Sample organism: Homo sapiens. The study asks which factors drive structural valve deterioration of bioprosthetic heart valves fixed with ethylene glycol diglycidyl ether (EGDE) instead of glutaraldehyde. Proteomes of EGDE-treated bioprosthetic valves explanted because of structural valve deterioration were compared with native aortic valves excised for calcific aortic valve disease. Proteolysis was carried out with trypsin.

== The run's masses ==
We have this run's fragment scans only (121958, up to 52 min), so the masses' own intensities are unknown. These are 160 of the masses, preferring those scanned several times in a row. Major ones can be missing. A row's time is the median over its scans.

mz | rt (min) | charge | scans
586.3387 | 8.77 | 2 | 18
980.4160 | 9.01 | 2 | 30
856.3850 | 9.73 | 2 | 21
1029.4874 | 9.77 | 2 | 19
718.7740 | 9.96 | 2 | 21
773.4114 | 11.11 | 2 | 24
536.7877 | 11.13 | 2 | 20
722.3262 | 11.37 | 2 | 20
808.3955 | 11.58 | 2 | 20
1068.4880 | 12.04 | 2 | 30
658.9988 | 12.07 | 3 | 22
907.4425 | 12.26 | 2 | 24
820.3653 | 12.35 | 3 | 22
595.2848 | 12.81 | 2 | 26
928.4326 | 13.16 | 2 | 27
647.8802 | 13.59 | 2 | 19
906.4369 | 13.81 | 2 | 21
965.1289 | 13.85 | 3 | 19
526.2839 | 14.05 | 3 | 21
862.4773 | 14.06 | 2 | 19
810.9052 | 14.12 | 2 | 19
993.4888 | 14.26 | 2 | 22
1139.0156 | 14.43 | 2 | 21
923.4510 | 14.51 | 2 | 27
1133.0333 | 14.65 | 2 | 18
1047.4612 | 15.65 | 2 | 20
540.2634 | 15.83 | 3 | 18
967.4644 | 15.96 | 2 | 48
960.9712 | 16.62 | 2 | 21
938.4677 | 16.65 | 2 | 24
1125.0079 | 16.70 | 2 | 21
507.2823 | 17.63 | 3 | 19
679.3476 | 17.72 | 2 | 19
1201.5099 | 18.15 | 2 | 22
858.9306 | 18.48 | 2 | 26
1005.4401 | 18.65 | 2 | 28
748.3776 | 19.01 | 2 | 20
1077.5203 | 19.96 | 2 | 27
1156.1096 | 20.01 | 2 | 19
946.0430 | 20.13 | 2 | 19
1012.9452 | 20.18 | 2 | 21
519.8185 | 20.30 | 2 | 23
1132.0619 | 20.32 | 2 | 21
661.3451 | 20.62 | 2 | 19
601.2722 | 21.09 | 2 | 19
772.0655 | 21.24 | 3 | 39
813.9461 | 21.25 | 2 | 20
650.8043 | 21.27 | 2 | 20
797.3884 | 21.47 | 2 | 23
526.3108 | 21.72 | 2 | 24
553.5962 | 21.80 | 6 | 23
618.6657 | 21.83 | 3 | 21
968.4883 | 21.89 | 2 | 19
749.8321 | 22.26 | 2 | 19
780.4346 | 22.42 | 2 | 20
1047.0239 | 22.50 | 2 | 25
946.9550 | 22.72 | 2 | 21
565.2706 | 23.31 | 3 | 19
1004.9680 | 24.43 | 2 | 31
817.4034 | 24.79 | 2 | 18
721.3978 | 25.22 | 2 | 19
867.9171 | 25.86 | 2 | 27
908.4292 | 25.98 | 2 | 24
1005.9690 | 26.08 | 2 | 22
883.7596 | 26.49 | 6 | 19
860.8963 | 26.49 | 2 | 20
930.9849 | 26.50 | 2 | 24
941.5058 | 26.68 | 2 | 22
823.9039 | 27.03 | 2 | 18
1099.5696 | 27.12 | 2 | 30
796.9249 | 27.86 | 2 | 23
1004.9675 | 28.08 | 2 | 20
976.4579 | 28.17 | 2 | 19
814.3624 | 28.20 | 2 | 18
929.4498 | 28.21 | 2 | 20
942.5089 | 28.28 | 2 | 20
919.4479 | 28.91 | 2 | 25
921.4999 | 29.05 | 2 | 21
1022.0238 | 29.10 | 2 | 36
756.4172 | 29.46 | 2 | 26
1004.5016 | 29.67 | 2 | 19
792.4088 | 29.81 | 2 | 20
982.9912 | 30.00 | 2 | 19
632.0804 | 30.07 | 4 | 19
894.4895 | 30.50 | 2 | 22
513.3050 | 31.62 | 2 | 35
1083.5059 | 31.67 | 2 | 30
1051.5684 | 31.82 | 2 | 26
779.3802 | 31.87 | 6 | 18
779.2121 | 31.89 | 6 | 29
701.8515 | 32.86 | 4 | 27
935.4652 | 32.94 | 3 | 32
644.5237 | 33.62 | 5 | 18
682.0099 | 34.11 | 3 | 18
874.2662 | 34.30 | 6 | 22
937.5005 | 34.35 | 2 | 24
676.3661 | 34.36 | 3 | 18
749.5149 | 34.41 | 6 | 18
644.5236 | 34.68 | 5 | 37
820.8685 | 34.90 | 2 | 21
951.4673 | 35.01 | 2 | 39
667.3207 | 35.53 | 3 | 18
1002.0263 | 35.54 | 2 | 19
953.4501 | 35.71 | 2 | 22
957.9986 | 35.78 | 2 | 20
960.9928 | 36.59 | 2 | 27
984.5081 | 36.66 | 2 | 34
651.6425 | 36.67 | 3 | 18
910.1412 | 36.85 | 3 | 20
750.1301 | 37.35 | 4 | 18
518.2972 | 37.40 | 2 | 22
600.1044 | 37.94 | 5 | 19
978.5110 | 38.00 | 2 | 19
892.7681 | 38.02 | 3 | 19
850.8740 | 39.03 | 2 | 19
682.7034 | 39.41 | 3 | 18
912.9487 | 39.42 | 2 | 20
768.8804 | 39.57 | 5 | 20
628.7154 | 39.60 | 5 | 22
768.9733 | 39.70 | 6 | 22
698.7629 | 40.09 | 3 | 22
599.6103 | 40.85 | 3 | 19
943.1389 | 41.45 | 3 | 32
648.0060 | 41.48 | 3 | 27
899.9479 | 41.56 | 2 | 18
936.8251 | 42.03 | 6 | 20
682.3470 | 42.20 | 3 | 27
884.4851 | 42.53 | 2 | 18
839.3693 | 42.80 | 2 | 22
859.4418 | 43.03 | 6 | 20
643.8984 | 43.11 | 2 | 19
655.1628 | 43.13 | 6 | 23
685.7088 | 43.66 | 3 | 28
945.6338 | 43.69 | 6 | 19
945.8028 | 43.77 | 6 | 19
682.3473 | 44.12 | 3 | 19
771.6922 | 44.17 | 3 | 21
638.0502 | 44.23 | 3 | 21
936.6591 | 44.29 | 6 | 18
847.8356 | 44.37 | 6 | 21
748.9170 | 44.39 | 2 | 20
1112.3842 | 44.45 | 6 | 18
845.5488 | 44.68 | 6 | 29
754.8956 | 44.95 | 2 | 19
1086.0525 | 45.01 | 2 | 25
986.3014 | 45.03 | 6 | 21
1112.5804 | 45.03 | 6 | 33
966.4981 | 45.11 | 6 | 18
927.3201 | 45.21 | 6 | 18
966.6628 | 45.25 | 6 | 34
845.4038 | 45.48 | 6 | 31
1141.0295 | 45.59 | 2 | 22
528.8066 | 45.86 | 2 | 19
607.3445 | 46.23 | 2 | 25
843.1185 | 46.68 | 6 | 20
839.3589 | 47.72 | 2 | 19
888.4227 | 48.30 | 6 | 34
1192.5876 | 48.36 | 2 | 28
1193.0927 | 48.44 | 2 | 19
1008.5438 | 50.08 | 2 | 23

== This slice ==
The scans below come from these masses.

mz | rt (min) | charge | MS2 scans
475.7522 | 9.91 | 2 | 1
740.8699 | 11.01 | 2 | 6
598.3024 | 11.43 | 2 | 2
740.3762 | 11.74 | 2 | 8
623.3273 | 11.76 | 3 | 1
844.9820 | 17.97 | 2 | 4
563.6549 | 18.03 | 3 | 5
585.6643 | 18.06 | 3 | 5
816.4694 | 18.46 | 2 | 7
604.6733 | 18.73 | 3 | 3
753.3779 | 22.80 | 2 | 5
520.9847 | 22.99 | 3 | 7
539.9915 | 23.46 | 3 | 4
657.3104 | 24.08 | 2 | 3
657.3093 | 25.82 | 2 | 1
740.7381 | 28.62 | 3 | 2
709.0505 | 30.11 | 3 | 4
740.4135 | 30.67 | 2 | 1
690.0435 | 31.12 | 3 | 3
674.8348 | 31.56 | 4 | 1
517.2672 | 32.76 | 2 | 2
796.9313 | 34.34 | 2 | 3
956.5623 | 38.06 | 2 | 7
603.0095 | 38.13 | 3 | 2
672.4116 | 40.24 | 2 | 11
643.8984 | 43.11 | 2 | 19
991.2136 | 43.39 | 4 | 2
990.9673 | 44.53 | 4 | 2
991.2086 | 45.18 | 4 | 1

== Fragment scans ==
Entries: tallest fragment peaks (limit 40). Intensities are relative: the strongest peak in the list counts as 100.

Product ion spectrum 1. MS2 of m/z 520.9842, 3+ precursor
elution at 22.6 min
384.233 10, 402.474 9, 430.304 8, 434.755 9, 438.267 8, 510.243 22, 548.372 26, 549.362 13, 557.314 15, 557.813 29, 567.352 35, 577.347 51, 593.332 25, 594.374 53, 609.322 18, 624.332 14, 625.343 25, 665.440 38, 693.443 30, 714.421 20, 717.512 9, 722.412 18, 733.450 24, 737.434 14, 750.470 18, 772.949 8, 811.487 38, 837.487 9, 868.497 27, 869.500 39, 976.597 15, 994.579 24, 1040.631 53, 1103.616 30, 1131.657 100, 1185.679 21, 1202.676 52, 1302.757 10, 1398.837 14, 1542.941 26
Peptide candidates: {"QVRPIVGPFHAVLK": 0.99}
Peak labels: 430.304: y4+; 567.352: y5+ +H; 714.421: y6+ +F; 811.487: y7+ +P; 868.497: y8+ +G; 434.755: y8++; 384.233: b3+ +QVR; 594.374: b5+ +PI; 693.443: b6+ +V; 750.470: b7+ +G; 994.579: b9+ +PF; 1131.657: b10+ +H; 1202.676: b11+ +A; 577.347: b5-NH3+; 733.450: b7-NH3+; 557.314: b10-H2O++; 557.813: b10-NH3++; 593.332: b11-NH3++; 665.440: a6+

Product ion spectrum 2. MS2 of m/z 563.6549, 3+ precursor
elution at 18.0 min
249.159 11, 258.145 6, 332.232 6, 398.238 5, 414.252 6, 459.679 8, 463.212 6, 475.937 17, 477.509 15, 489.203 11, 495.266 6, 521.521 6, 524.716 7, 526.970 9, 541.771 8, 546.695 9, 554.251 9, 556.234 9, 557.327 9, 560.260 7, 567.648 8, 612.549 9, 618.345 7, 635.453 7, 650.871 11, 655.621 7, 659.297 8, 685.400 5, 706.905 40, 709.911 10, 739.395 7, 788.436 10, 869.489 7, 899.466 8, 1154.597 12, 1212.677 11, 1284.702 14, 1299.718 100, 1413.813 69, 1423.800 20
Peptide candidates: {"IYISGMAPRPSLAK[+57.0215]K": 0.35}
Peak labels: 332.232: y2+ +K[+57.0215]K; 1212.677: y11+; 1299.718: y12+ +S; 706.905: y13++ +I; 788.436: y14++ +Y; 495.266: b9++; 249.159: a2+; 258.145: int(ISG)

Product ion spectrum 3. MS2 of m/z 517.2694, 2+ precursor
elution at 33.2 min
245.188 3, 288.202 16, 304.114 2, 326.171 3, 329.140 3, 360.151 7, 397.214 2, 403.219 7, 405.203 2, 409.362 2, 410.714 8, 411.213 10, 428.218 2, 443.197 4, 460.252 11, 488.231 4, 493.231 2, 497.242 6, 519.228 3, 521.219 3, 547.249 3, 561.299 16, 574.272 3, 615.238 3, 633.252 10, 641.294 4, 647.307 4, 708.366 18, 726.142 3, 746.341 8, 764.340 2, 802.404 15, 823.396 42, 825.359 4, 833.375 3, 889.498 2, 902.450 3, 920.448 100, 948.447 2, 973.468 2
Peptide candidates: {"LPDFTGDLR": 0.99}
Peak labels: 288.202: y2+ +LR; 460.252: y4+ +GD; 561.299: y5+ +T; 708.366: y6+ +F; 823.396: y7+ +D; 920.448: y8+ +P; 326.171: b3+ +LPD; 746.341: b7+; 633.252: int(PDFTGD)

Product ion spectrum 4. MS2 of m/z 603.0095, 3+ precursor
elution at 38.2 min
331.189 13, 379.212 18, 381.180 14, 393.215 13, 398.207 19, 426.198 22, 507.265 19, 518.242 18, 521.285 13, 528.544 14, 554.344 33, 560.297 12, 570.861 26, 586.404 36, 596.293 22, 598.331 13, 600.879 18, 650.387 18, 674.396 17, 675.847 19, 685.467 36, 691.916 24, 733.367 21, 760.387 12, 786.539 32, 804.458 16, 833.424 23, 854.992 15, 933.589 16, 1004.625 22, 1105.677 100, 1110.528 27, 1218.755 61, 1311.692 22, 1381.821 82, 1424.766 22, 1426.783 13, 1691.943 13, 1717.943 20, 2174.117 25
Peptide candidates: {"[-18.0106]-ENSLYLTAFTVIGIRK": 0.30}
Peak labels: 586.404: y5+; 685.467: y6+ +V; 933.589: y8+ +FT; 1004.625: y9+ +A; 1105.677: y10+ +T; 1218.755: y11+ +L; 1381.821: y12+ +Y; 426.198: b4+; 600.879: y11-H2O++

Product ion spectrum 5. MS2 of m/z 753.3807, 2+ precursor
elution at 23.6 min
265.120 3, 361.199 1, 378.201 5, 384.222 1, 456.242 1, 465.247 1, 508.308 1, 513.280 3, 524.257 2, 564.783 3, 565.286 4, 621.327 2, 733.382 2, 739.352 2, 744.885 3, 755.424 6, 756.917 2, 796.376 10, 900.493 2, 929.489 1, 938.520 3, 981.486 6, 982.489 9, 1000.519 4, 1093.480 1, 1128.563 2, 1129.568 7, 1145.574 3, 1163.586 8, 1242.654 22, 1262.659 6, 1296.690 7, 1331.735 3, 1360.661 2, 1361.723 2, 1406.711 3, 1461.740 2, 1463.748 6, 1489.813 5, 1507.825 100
Peptide candidates: {"TYLFK[+57.0215]GSQYWR": 0.90}
Peak labels: 361.199: y2+ +WR; 524.257: y3+ +Y; 739.352: y5+ +SQ; 796.376: y6+ +G; 981.486: y7+ +K[+57.0215]; 1128.563: y8+ +F; 564.783: y8++; 621.327: y9++ +L; 265.120: b2+ +TY; 378.201: b3+ +L; 982.489: b8+; 1145.574: b9+ +Y

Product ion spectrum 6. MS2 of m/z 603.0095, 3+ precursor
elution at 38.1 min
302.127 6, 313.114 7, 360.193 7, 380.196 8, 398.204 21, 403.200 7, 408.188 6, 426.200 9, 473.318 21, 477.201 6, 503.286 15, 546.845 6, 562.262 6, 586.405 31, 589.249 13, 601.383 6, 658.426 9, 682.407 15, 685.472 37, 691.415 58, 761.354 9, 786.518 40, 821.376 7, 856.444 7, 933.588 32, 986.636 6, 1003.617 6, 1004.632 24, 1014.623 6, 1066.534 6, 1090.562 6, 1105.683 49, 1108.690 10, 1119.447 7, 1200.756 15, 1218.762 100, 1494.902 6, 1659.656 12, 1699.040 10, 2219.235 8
Peptide candidates: {"[-18.0106]-ENSLYLTAFTVIGIRK": 0.65}
Peak labels: 473.318: y4+; 586.405: y5+ +I; 685.472: y6+ +V; 786.518: y7+ +T; 933.588: y8+ +F; 1004.632: y9+ +A; 1105.683: y10+ +T; 1218.762: y11+ +L; 691.415: y12++ +Y; 1494.902: y13+ +L; 313.114: b3+ +[-18.0106]-ENS; 426.200: b4+ +L; 1200.756: y11-H2O+; 682.407: y12-H2O++; 408.188: b4-H2O+; 398.204: a4+

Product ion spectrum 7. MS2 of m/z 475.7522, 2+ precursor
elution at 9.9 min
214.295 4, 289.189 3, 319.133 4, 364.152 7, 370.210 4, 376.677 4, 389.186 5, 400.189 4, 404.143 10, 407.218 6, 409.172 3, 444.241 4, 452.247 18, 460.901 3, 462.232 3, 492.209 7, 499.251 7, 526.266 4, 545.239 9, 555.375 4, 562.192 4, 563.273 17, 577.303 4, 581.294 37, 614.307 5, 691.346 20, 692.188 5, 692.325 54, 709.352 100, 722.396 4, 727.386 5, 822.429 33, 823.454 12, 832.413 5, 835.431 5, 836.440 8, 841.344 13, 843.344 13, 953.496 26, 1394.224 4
Peptide candidates: {"[+57.0215]-ALQEYAAK": 0.90}
Peak labels: 289.189: y3+ +AAK; 452.247: y4+ +Y; 581.294: y5+ +E; 709.352: y6+ +Q; 822.429: y7+ +L; 370.210: b3+ +[+57.0215]-ALQ; 499.251: b4+ +E; 563.273: y5-H2O+; 691.346: y6-H2O+; 692.325: y6-NH3+; 364.152: int(EYA); 492.209: int(QEYA)

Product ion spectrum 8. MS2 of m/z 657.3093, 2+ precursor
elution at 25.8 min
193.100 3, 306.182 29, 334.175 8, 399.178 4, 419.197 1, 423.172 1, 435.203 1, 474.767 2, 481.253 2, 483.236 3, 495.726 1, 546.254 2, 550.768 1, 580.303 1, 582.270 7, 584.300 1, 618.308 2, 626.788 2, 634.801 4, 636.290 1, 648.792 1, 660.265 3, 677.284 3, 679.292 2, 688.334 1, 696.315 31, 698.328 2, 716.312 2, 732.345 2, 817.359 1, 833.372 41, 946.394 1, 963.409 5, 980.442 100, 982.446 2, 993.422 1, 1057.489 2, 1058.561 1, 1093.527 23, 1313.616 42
Peptide candidates: {"[+57.0215]-YIFHNFMER": 0.80}
Peak labels: 435.203: y3+ +MER; 582.270: y4+ +F; 696.315: y5+ +N; 833.372: y6+ +H; 980.442: y7+ +F; 1093.527: y8+ +I; 334.175: b2+ +[+57.0215]-YI; 481.253: b3+ +F; 618.308: b4+ +H; 732.345: b5+ +N; 679.292: y5-NH3+; 963.409: y7-NH3+; 993.422: b7-NH3+; 193.100: a1+; 306.182: a2+; 648.792: prec-NH3++; 1313.616: prec+; 399.178: int(FHN)

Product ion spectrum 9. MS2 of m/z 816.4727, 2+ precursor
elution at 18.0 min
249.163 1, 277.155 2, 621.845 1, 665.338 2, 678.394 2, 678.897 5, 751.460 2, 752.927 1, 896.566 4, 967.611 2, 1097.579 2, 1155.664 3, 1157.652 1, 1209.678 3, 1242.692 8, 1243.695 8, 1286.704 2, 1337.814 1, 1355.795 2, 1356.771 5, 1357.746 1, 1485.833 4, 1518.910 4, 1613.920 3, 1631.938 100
Peptide candidates: {"IYISGMAPRPSLAKK": 0.99}
Peak labels: 896.566: y8+; 967.611: y9+ +A; 1155.664: y11+ +GM; 1242.692: y12+ +S; 621.845: y12++; 1355.795: y13+ +I; 678.394: y13++; 277.155: b2+ +IY; 665.338: b6+; 1286.704: b12+; 1357.746: b13+ +A; 1485.833: b14+ +K; 249.163: a2+; 1631.938: prec+; 1243.695: y12+ M+1

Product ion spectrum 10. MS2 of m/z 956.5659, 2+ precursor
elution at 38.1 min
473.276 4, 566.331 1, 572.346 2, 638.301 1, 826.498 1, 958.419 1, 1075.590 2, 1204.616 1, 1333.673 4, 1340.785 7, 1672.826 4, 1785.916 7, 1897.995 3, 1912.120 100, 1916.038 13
Peptide candidates: {"PYVIVPLKTGLQEVEVK": 0.60}
Peak labels: 1340.785: y12+; 826.498: y15++ +VIV; 473.276: b4+; 572.346: b5+ +V; 1912.120: prec+

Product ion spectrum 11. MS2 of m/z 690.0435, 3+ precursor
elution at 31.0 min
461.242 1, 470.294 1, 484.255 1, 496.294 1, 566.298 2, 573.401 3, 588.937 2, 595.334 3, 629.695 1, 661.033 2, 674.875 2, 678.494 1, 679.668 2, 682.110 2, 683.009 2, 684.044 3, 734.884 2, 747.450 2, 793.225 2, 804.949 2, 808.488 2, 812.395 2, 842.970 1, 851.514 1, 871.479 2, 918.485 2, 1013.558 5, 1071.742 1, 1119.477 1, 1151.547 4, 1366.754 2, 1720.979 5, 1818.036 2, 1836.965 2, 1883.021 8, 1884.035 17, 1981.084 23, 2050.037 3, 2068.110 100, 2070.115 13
Peptide candidates: {"SPYIDKITHYNYLILSK": 0.90}
Peak labels: 573.401: y5+; 1013.558: y8+ +YNY; 1720.979: y14+; 1884.035: y15+ +Y; 1981.084: y16+ +P; 661.033: y16+++; 461.242: b4+; 918.485: b8+; 684.044: prec-H2O+++; 2068.110: prec+

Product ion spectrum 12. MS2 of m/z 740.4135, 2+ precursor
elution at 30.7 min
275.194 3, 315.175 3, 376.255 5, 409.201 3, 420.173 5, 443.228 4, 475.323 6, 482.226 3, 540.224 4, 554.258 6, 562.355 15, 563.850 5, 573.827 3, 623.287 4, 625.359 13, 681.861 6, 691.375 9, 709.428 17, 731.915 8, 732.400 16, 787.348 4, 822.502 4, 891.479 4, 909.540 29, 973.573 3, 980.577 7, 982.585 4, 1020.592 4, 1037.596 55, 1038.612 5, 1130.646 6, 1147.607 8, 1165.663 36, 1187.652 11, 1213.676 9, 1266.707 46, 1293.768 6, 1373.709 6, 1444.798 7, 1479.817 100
Peptide candidates: {"VNTQGASLFSVTKK": 0.99}
Peak labels: 376.255: y3+ +TKK; 475.323: y4+ +V; 562.355: y5+ +S; 709.428: y6+ +F; 822.502: y7+ +L; 909.540: y8+ +S; 980.577: y9+ +A; 1037.596: y10+ +G; 1165.663: y11+ +Q; 1266.707: y12+ +T; 443.228: b4+; 554.258: b6-NH3+; 1479.817: prec+

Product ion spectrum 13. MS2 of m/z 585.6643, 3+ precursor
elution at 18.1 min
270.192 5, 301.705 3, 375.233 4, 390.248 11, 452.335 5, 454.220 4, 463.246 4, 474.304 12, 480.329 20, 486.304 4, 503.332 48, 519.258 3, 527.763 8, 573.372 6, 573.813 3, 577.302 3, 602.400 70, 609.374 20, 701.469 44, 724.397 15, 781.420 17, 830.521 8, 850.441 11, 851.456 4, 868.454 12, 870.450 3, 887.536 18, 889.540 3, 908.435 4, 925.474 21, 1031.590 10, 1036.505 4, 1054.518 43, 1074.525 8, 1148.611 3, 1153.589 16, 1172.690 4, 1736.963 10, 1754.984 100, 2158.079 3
Peptide candidates: {"RIPIEDGSGEVVLSRK": 0.99}
Peak labels: 390.248: y3+ +SRK; 503.332: y4+ +L; 602.400: y5+ +V; 301.705: y5++; 701.469: y6+ +V; 830.521: y7+ +E; 887.536: y8+ +G; 1031.590: y10+ +GS; 573.813: y11++ +D; 270.192: b2+ +RI; 480.329: b4+ +PI; 609.374: b5+ +E; 724.397: b6+ +D; 781.420: b7+ +G; 868.454: b8+ +S; 925.474: b9+ +G; 463.246: b9++; 1054.518: b10+ +E; 527.763: b10++; 1153.589: b11+ +V; 577.302: b11++; 486.304: y4-NH3+; 850.441: b8-H2O+; 1036.505: b10-H2O+; 519.258: b10-NH3++; 452.335: a4+; 1754.984: prec+

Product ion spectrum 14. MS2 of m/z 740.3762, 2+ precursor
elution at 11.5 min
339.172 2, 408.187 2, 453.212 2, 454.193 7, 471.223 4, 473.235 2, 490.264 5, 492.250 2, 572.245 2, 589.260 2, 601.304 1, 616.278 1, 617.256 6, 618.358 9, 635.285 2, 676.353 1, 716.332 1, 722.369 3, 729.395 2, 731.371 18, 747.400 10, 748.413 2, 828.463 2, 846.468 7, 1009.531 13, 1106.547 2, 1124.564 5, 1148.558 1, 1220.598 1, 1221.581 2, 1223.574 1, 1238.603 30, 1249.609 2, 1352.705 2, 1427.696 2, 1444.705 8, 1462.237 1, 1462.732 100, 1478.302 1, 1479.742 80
Peptide candidates: {"QINDYVEKGTQGK": 0.99}
Peak labels: 490.264: y5+; 618.358: y6+ +K; 747.400: y7+ +E; 846.468: y8+ +V; 1009.531: y9+ +Y; 1124.564: y10+ +D; 1238.603: y11+ +N; 676.353: y12++ +I; 471.223: b4+; 1148.558: b10+; 473.235: y5-NH3+; 729.395: y7-H2O+; 828.463: y8-H2O+; 1106.547: y10-H2O+; 1220.598: y11-H2O+; 1221.581: y11-NH3+; 339.172: b3-NH3+; 453.212: b4-H2O+; 454.193: b4-NH3+; 616.278: b5-H2O+; 617.256: b5-NH3+; 716.332: b6-NH3+; 731.371: prec-H2O++; 1479.742: prec+

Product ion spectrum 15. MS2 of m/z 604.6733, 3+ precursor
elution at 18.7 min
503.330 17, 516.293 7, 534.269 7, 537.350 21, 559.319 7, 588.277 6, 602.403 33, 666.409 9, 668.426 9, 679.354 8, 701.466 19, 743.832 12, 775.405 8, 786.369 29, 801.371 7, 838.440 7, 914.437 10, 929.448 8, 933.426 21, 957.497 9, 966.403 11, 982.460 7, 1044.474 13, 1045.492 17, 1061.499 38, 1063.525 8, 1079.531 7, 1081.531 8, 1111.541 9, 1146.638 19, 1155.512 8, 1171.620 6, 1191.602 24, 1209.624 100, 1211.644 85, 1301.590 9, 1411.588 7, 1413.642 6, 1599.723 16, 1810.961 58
Peptide candidates: {"[+57.0215]-RIPIEDGSGEVVLSRK": 0.35}
Peak labels: 503.330: y4+; 602.403: y5+ +V; 701.466: y6+ +V; 516.293: y10++; 537.350: b4+; 838.440: b7+ +EDG; 1111.541: b10+ +SGE

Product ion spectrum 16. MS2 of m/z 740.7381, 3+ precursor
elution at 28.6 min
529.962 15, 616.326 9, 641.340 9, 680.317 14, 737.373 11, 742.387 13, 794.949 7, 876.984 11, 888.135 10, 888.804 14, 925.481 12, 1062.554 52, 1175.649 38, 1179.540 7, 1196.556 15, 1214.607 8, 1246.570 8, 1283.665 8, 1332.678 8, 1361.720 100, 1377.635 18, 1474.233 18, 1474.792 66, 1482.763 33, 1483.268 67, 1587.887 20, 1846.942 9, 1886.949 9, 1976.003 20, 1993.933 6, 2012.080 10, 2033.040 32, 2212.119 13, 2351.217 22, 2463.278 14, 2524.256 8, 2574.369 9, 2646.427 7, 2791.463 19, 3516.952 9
Peptide candidates: no reliable match

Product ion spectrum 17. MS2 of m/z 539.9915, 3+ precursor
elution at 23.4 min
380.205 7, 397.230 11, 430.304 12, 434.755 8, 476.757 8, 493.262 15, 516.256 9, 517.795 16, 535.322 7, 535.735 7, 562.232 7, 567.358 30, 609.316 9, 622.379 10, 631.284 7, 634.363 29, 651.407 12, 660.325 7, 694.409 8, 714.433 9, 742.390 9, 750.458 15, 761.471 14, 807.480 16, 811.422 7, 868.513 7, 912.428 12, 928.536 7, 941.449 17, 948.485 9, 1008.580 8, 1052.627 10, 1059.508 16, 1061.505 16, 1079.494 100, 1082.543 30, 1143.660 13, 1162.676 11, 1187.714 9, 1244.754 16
Peptide candidates: {"[+57.0215]-QVRPIVGPFHAVLK": 0.35}
Peak labels: 430.304: y4+; 567.358: y5+ +H; 714.433: y6+ +F; 868.513: y8+ +GP; 434.755: y8++; 750.458: b6+; 807.480: b7+ +G; 634.363: b5-NH3+; 517.795: b9-NH3++

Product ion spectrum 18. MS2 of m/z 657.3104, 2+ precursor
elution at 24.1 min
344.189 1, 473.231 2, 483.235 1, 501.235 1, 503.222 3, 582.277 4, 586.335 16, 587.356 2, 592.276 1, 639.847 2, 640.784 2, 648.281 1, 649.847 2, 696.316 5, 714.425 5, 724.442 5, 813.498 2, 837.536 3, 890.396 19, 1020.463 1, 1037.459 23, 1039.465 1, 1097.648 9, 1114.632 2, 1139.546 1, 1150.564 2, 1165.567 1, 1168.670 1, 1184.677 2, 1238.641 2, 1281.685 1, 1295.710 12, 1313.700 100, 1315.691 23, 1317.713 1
Peptide candidates: {"YIFH[+57.0215]NFMER": 0.90}
Peak labels: 582.277: y4+; 696.316: y5+ +N; 890.396: y6+ +H[+57.0215]; 1037.459: y7+ +F; 1150.564: y8+ +I

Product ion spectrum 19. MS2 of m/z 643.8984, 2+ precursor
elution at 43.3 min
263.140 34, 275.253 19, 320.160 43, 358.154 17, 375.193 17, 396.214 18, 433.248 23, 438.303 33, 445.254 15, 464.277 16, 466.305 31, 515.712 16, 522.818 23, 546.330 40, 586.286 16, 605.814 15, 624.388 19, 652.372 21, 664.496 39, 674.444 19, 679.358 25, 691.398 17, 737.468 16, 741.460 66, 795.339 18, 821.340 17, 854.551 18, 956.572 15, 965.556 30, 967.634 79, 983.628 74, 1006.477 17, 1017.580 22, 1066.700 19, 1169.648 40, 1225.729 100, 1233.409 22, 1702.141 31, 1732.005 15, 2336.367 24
Peptide candidates: {"GYVIIKPLVWV": 0.99}
Peak labels: 741.460: y6+; 854.551: y7+ +I; 967.634: y8+ +I; 1066.700: y9+ +V; 320.160: b3+ +GYV; 433.248: b4+ +I; 546.330: b5+ +I; 983.628: b9+

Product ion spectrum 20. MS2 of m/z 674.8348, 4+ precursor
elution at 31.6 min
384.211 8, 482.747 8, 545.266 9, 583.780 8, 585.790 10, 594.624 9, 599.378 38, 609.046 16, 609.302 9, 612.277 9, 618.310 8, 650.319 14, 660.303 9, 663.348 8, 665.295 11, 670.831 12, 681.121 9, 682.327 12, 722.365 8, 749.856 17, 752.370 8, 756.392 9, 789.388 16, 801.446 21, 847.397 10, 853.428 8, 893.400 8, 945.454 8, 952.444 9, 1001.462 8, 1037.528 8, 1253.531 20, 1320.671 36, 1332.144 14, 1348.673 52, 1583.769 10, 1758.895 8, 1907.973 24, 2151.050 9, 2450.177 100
Peptide candidates: {"VFHYLETGNHWNIFHSDPLIEK": 0.60}
Peak labels: 599.378: y5+; 801.446: y7+ +SD; 1907.973: y16+; 2450.177: y20+; 384.211: b3+ +VFH; 789.388: b6+ +YLE; 749.856: b12++; 945.454: y16-H2O++; 1348.673: prec++

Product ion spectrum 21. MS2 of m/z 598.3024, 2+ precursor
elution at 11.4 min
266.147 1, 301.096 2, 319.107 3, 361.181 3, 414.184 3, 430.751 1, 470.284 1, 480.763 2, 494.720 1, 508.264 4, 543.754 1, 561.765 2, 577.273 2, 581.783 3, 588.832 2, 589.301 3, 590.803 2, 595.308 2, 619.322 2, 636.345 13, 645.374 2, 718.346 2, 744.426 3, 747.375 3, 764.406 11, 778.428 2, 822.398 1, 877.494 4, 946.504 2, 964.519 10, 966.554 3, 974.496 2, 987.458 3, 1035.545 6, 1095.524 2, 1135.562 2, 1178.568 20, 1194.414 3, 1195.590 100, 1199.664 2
Peptide candidates: {"C[+57.0215]ASLQKFGER": 0.45, "C[+57.0215]ASIQKFGER": 0.45}
Peak labels, taking the likeliest candidate: 361.181: y3+ +GER; 636.345: y5+ +KF; 764.406: y6+ +Q; 877.494: y7+ +L; 964.519: y8+ +S; 1035.545: y9+ +A; 319.107: b3+ +C[+57.0215]AS; 619.322: y5-NH3+; 747.375: y6-NH3+; 946.504: y8-H2O+; 301.096: b3-H2O+; 414.184: b4-H2O+; 589.301: prec-H2O++; 1195.590: prec+

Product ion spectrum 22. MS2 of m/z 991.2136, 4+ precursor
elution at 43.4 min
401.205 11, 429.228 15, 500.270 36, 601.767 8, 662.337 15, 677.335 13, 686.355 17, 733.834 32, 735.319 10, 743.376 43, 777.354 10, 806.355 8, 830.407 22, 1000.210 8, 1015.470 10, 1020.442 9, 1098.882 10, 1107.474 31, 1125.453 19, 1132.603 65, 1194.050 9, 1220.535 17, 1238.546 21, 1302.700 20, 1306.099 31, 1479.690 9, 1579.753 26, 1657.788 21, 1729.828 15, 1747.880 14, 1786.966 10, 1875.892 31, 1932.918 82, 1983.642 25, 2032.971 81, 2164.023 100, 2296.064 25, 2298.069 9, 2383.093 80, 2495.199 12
Peptide candidates: {"YRGDQDATMSILDISMMTGFAPDTDDLKQLAN[+0.9840]GVDR": 0.80, "YRGDQDATMSILDISMMTGFAPDTDDLKQ[+0.9840]LANGVDR": 0.10}
Peak labels, taking the likeliest candidate: 1657.788: y15+; 1875.892: y17+ +FA; 1932.918: y18+ +G; 2296.064: y21+ +MMT; 2383.093: y22+ +S; 1306.099: y24++ +DI; 735.319: b6+; 806.355: b7+ +A; 1125.453: b10+ +TMS; 1238.546: b11+ +I; 733.834: b13++ +LD; 1579.753: b14+ +I; 1015.470: b18++; 1107.474: b10-H2O+; 1220.535: b11-H2O+

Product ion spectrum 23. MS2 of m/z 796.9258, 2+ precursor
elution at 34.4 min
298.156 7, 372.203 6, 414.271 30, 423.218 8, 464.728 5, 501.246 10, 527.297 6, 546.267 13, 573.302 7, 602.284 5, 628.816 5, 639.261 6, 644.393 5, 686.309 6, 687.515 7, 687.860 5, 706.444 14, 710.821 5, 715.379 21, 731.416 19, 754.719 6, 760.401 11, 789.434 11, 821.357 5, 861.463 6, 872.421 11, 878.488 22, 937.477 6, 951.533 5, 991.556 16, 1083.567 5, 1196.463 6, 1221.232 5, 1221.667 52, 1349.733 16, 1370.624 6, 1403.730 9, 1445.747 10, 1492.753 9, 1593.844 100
Peptide candidates: {"[+57.0215]-WKETLFSVMPGLK": 0.85}
Peak labels: 414.271: y4+; 731.416: y7+ +SVM; 878.488: y8+ +F; 991.556: y9+ +L; 1221.667: y11+ +ET; 1349.733: y12+ +K; 372.203: b2+ +[+57.0215]-WK; 501.246: b3+ +E; 602.284: b4+ +T; 715.379: b5+ +L; 861.463: y8-NH3+; 423.218: b6-NH3++

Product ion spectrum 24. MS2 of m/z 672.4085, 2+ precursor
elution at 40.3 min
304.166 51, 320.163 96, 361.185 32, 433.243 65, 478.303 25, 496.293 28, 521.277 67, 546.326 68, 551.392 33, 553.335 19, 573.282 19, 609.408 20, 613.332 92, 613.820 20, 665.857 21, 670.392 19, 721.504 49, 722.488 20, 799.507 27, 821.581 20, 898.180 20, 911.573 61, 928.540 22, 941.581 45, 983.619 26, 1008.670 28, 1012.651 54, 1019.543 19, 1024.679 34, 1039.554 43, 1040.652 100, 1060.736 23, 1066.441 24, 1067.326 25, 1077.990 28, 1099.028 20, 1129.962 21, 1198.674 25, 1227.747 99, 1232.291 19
Relative to scan 19, the neutral mass is about 57.02 Da heavier. The peaks in common include scan 19's b3+, b4+ and b5+. Moved by the same mass: that scan's b9+ to 1040.652, y7+ to 911.573.
Peptide candidates: {"GYVIIK[+57.0215]PLVWV": 0.55}
Peak labels: 304.166: y2+ +WV; 911.573: y7+; 320.163: b3+ +GYV; 433.243: b4+ +I; 546.326: b5+ +I; 941.581: b8+ +K[+57.0215]PL; 1040.652: b9+ +V; 1012.651: a9+; 496.293: int(PLVW)

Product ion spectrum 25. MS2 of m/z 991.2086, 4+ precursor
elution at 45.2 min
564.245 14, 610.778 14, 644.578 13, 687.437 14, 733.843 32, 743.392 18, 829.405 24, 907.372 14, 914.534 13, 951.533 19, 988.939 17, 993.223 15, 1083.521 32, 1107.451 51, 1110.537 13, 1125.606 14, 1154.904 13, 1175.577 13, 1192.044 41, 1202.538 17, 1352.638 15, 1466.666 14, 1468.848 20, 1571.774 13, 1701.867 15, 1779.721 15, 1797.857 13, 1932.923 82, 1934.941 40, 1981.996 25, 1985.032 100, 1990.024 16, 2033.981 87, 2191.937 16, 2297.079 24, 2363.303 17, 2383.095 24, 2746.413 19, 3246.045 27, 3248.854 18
Peptide candidates: {"YRGDQDATMSILDISMMTGFAPDTDDLKQLAN[+0.9840]GVDR": 0.50, "YRGDQDATMSILDISMMTGFAPDTDDLKQ[+0.9840]LANGVDR": 0.05}
Peak labels, taking the likeliest candidate: 829.405: y15++; 1932.923: y18+ +GFA; 2033.981: y19+ +T; 2383.095: y22+ +SMM; 1192.044: y22++; 1466.666: b13+; 733.843: b13++; 1107.451: b10-H2O+; 610.778: b11-H2O++

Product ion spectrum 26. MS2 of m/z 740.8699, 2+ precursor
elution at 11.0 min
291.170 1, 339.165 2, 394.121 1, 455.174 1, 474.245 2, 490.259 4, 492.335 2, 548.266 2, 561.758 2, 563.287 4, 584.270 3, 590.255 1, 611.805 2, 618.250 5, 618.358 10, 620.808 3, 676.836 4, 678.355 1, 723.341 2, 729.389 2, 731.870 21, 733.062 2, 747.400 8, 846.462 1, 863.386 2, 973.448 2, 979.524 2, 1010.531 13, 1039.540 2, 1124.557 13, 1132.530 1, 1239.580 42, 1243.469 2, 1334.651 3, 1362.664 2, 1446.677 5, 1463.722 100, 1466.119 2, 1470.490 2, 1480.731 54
Against scan 14, the neutral mass is about 0.99 Da heavier. The peaks in common include scan 14's y5+, y6+, y7+, y8+ and y10+. Moved by the same mass, divided by the ion's charge: scan 14's y11+ to 1239.580, y12++ to 676.836.
Peptide candidates: {"QIN[+0.9840]DYVEKGTQGK": 0.99}
Peak labels: 490.259: y5+; 618.358: y6+ +K; 747.400: y7+ +E; 846.462: y8+ +V; 1124.557: y10+ +DY; 1239.580: y11+ +N[+0.9840]; 676.836: y12++ +I; 863.386: b7+; 729.389: y7-H2O+; 1334.651: y12-H2O+; 339.165: b3-H2O+; 455.174: b4-NH3+; 618.250: b5-NH3+; 973.448: b8-H2O+; 1132.530: b10-NH3+; 731.870: prec-H2O++; 1480.731: prec+; 394.121: int(N[+0.9840]DY)

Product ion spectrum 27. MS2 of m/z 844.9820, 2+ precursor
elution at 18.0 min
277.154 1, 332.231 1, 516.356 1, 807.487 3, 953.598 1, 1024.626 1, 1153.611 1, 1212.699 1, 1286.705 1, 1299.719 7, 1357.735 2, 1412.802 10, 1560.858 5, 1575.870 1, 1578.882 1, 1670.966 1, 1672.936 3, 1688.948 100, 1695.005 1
Against scan 9, this peptide measures about 57.02 Da heavier. Recurring here: that scan's b2+, b12+ and b13+. Shifted by that mass: scan 9's y8+ to 953.598, y9+ to 1024.626, y11+ to 1212.699, y12+ to 1299.719, y13+ to 1412.802.
Peptide candidates: {"IYISGMAPRPSLAK[+57.0215]K": 0.70, "IYISGMAPRPSLAKK[+57.0215]": 0.05}
Peak labels, taking the likeliest candidate: 332.231: y2+ +K[+57.0215]K; 516.356: y4+ +LA; 953.598: y8+; 1024.626: y9+ +A; 1212.699: y11+ +GM; 1299.719: y12+ +S; 1412.802: y13+ +I; 1575.870: y14+ +Y; 277.154: b2+ +IY; 1286.705: b12+; 1357.735: b13+ +A; 1688.948: prec+

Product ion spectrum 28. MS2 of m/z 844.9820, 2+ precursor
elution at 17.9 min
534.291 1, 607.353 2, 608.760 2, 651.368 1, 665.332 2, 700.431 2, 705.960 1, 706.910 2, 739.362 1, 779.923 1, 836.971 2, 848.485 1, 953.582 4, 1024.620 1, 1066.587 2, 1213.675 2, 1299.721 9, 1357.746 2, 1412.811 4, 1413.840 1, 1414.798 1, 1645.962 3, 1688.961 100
Relative to scan 9, the neutral mass is about 57.02 Da heavier. Recurring here: that scan's b6+ and b13+. Moved by the same mass, divided by the ion's charge: that scan's y8+ to 953.582, y9+ to 1024.620, y12+ to 1299.721, y13+ to 1412.811, y13++ to 706.910.
Peptide candidates: {"IYISGMAPRPSLAK[+57.0215]K": 0.65, "IYISGMAPRPSLAKK[+57.0215]": 0.05}
Peak labels, taking the likeliest candidate: 700.431: y6+; 953.582: y8+ +PR; 1024.620: y9+ +A; 1299.721: y12+ +SGM; 1412.811: y13+ +I; 706.910: y13++; 534.291: b5+; 665.332: b6+ +M; 1357.746: b13+; 779.923: y14-NH3++

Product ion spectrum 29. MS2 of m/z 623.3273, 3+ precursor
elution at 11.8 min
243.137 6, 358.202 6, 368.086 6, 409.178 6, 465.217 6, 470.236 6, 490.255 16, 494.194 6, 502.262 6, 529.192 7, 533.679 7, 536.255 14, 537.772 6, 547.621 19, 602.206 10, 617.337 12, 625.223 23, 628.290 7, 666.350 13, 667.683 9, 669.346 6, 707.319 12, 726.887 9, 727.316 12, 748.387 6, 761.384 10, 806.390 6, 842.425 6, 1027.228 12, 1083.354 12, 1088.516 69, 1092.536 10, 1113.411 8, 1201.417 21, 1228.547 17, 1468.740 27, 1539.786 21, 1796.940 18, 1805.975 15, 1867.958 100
Peptide candidates: {"AGVTAHTQVLAEERTER": 0.90}
Peak labels: 502.262: y8++; 666.350: y11++ +TQV; 1468.740: y12+ +H; 1539.786: y13+ +A; 1796.940: y16+ +GVT; 1867.958: prec+

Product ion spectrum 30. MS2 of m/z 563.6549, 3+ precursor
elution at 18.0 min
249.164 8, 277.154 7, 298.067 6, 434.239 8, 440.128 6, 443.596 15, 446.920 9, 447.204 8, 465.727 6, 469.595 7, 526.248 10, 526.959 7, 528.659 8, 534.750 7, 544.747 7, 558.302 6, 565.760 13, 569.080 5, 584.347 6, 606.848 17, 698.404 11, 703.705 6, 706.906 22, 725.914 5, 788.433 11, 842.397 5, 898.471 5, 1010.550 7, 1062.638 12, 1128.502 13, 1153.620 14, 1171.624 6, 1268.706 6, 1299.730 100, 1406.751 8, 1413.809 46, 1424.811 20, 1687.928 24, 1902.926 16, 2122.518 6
Peptide candidates: {"IYISGMAPRPSLAK[+57.0215]K": 0.20, "IYISGM[+57.0215]APRPSLAKK": 0.10}
Peak labels, taking the likeliest candidate: 606.848: y11++; 1299.730: y12+ +S; 706.906: y13++ +I; 788.433: y14++ +Y; 277.154: b2+ +IY; 698.404: y13-NH3++; 249.164: a2+

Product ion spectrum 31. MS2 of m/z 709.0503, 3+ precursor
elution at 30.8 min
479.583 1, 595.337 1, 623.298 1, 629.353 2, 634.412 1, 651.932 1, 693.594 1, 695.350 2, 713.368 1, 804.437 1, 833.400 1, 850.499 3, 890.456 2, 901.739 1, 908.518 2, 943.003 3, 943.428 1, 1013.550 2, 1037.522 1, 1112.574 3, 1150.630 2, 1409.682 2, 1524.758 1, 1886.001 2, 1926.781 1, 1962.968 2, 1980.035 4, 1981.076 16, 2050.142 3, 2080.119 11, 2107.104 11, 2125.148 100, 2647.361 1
Peptide candidates: {"[+57.0215]-SPYIDKITHYNYLILSK": 0.35}
Peak labels: 850.499: y7+; 1013.550: y8+ +Y; 1150.630: y9+ +H; 804.437: y13++; 1981.076: y16+ +PYI; 1112.574: b9+; 695.350: b11++ +YN

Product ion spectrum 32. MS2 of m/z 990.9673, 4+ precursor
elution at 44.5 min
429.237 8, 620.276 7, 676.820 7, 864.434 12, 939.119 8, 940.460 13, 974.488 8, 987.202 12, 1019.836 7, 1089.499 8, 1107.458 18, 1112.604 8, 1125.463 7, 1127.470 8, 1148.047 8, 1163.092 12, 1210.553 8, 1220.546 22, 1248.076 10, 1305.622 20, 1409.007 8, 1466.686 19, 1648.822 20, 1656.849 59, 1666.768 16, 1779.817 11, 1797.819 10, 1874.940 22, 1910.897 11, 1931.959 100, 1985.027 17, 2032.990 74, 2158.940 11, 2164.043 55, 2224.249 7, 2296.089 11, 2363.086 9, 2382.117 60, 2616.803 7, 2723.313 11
Peptide candidates: {"YRGDQDATMSILDISMMTGFAPDTDDLKQLANGVDR": 0.90}
Peak labels: 1656.849: y15+; 864.434: y16++ +A; 1874.940: y17+ +F; 1931.959: y18+ +G; 2032.990: y19+ +T; 2164.043: y20+ +M; 1148.047: y21++ +M; 2382.117: y22+ +S; 1248.076: y23++ +I; 1305.622: y24++ +D; 2723.313: y25+ +L; 620.276: b5+; 1125.463: b10+; 1466.686: b13+ +ILD; 1666.768: b15+ +IS; 1797.819: b16+ +M; 1107.458: b10-H2O+; 1220.546: b11-H2O+; 1779.817: b16-H2O+; 429.237: int(SILD)

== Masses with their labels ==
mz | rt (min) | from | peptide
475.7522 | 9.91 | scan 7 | [+57.0215]-ALQEYAAK
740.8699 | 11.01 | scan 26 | QIN[+0.9840]DYVEKGTQGK
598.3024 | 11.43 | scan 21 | C[+57.0215]ASLQKFGER (I or L uncertain)
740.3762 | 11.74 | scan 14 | QINDYVEKGTQGK
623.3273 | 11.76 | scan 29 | AGVTAHTQVLAEERTER
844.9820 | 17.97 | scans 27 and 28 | IYISGMAPRPSLAK[+57.0215]K (uncertain)
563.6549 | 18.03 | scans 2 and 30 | IYISGMAPRPSLAK[+57.0215]K (only a guess)
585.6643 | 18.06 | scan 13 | RIPIEDGSGEVVLSRK
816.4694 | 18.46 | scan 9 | IYISGMAPRPSLAKK
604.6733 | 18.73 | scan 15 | [+57.0215]-RIPIEDGSGEVVLSRK (only a guess)
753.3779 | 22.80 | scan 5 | TYLFK[+57.0215]GSQYWR
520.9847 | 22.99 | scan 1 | QVRPIVGPFHAVLK
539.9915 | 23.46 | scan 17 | [+57.0215]-QVRPIVGPFHAVLK (only a guess)
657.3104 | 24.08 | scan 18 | YIFH[+57.0215]NFMER
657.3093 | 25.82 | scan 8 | [+57.0215]-YIFHNFMER (uncertain)
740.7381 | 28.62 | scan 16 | unknown
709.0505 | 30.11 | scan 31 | [+57.0215]-SPYIDKITHYNYLILSK (only a guess)
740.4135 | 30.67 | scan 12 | VNTQGASLFSVTKK
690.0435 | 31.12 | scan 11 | SPYIDKITHYNYLILSK
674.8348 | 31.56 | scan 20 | VFHYLETGNHWNIFHSDPLIEK (uncertain)
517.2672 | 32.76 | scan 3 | LPDFTGDLR
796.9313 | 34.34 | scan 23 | [+57.0215]-WKETLFSVMPGLK
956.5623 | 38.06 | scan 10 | PYVIVPLKTGLQEVEVK (uncertain)
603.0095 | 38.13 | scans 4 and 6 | [-18.0106]-ENSLYLTAFTVIGIRK (uncertain)
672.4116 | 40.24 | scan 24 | GYVIIK[+57.0215]PLVWV (uncertain)
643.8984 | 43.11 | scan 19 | GYVIIKPLVWV
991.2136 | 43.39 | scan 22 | YRGDQDATMSILDISMMTGFAPDTDDLKQLAN[+0.9840]GVDR (site uncertain)
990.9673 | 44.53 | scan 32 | YRGDQDATMSILDISMMTGFAPDTDDLKQLANGVDR
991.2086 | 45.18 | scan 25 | YRGDQDATMSILDISMMTGFAPDTDDLKQLAN[+0.9840]GVDR (uncertain)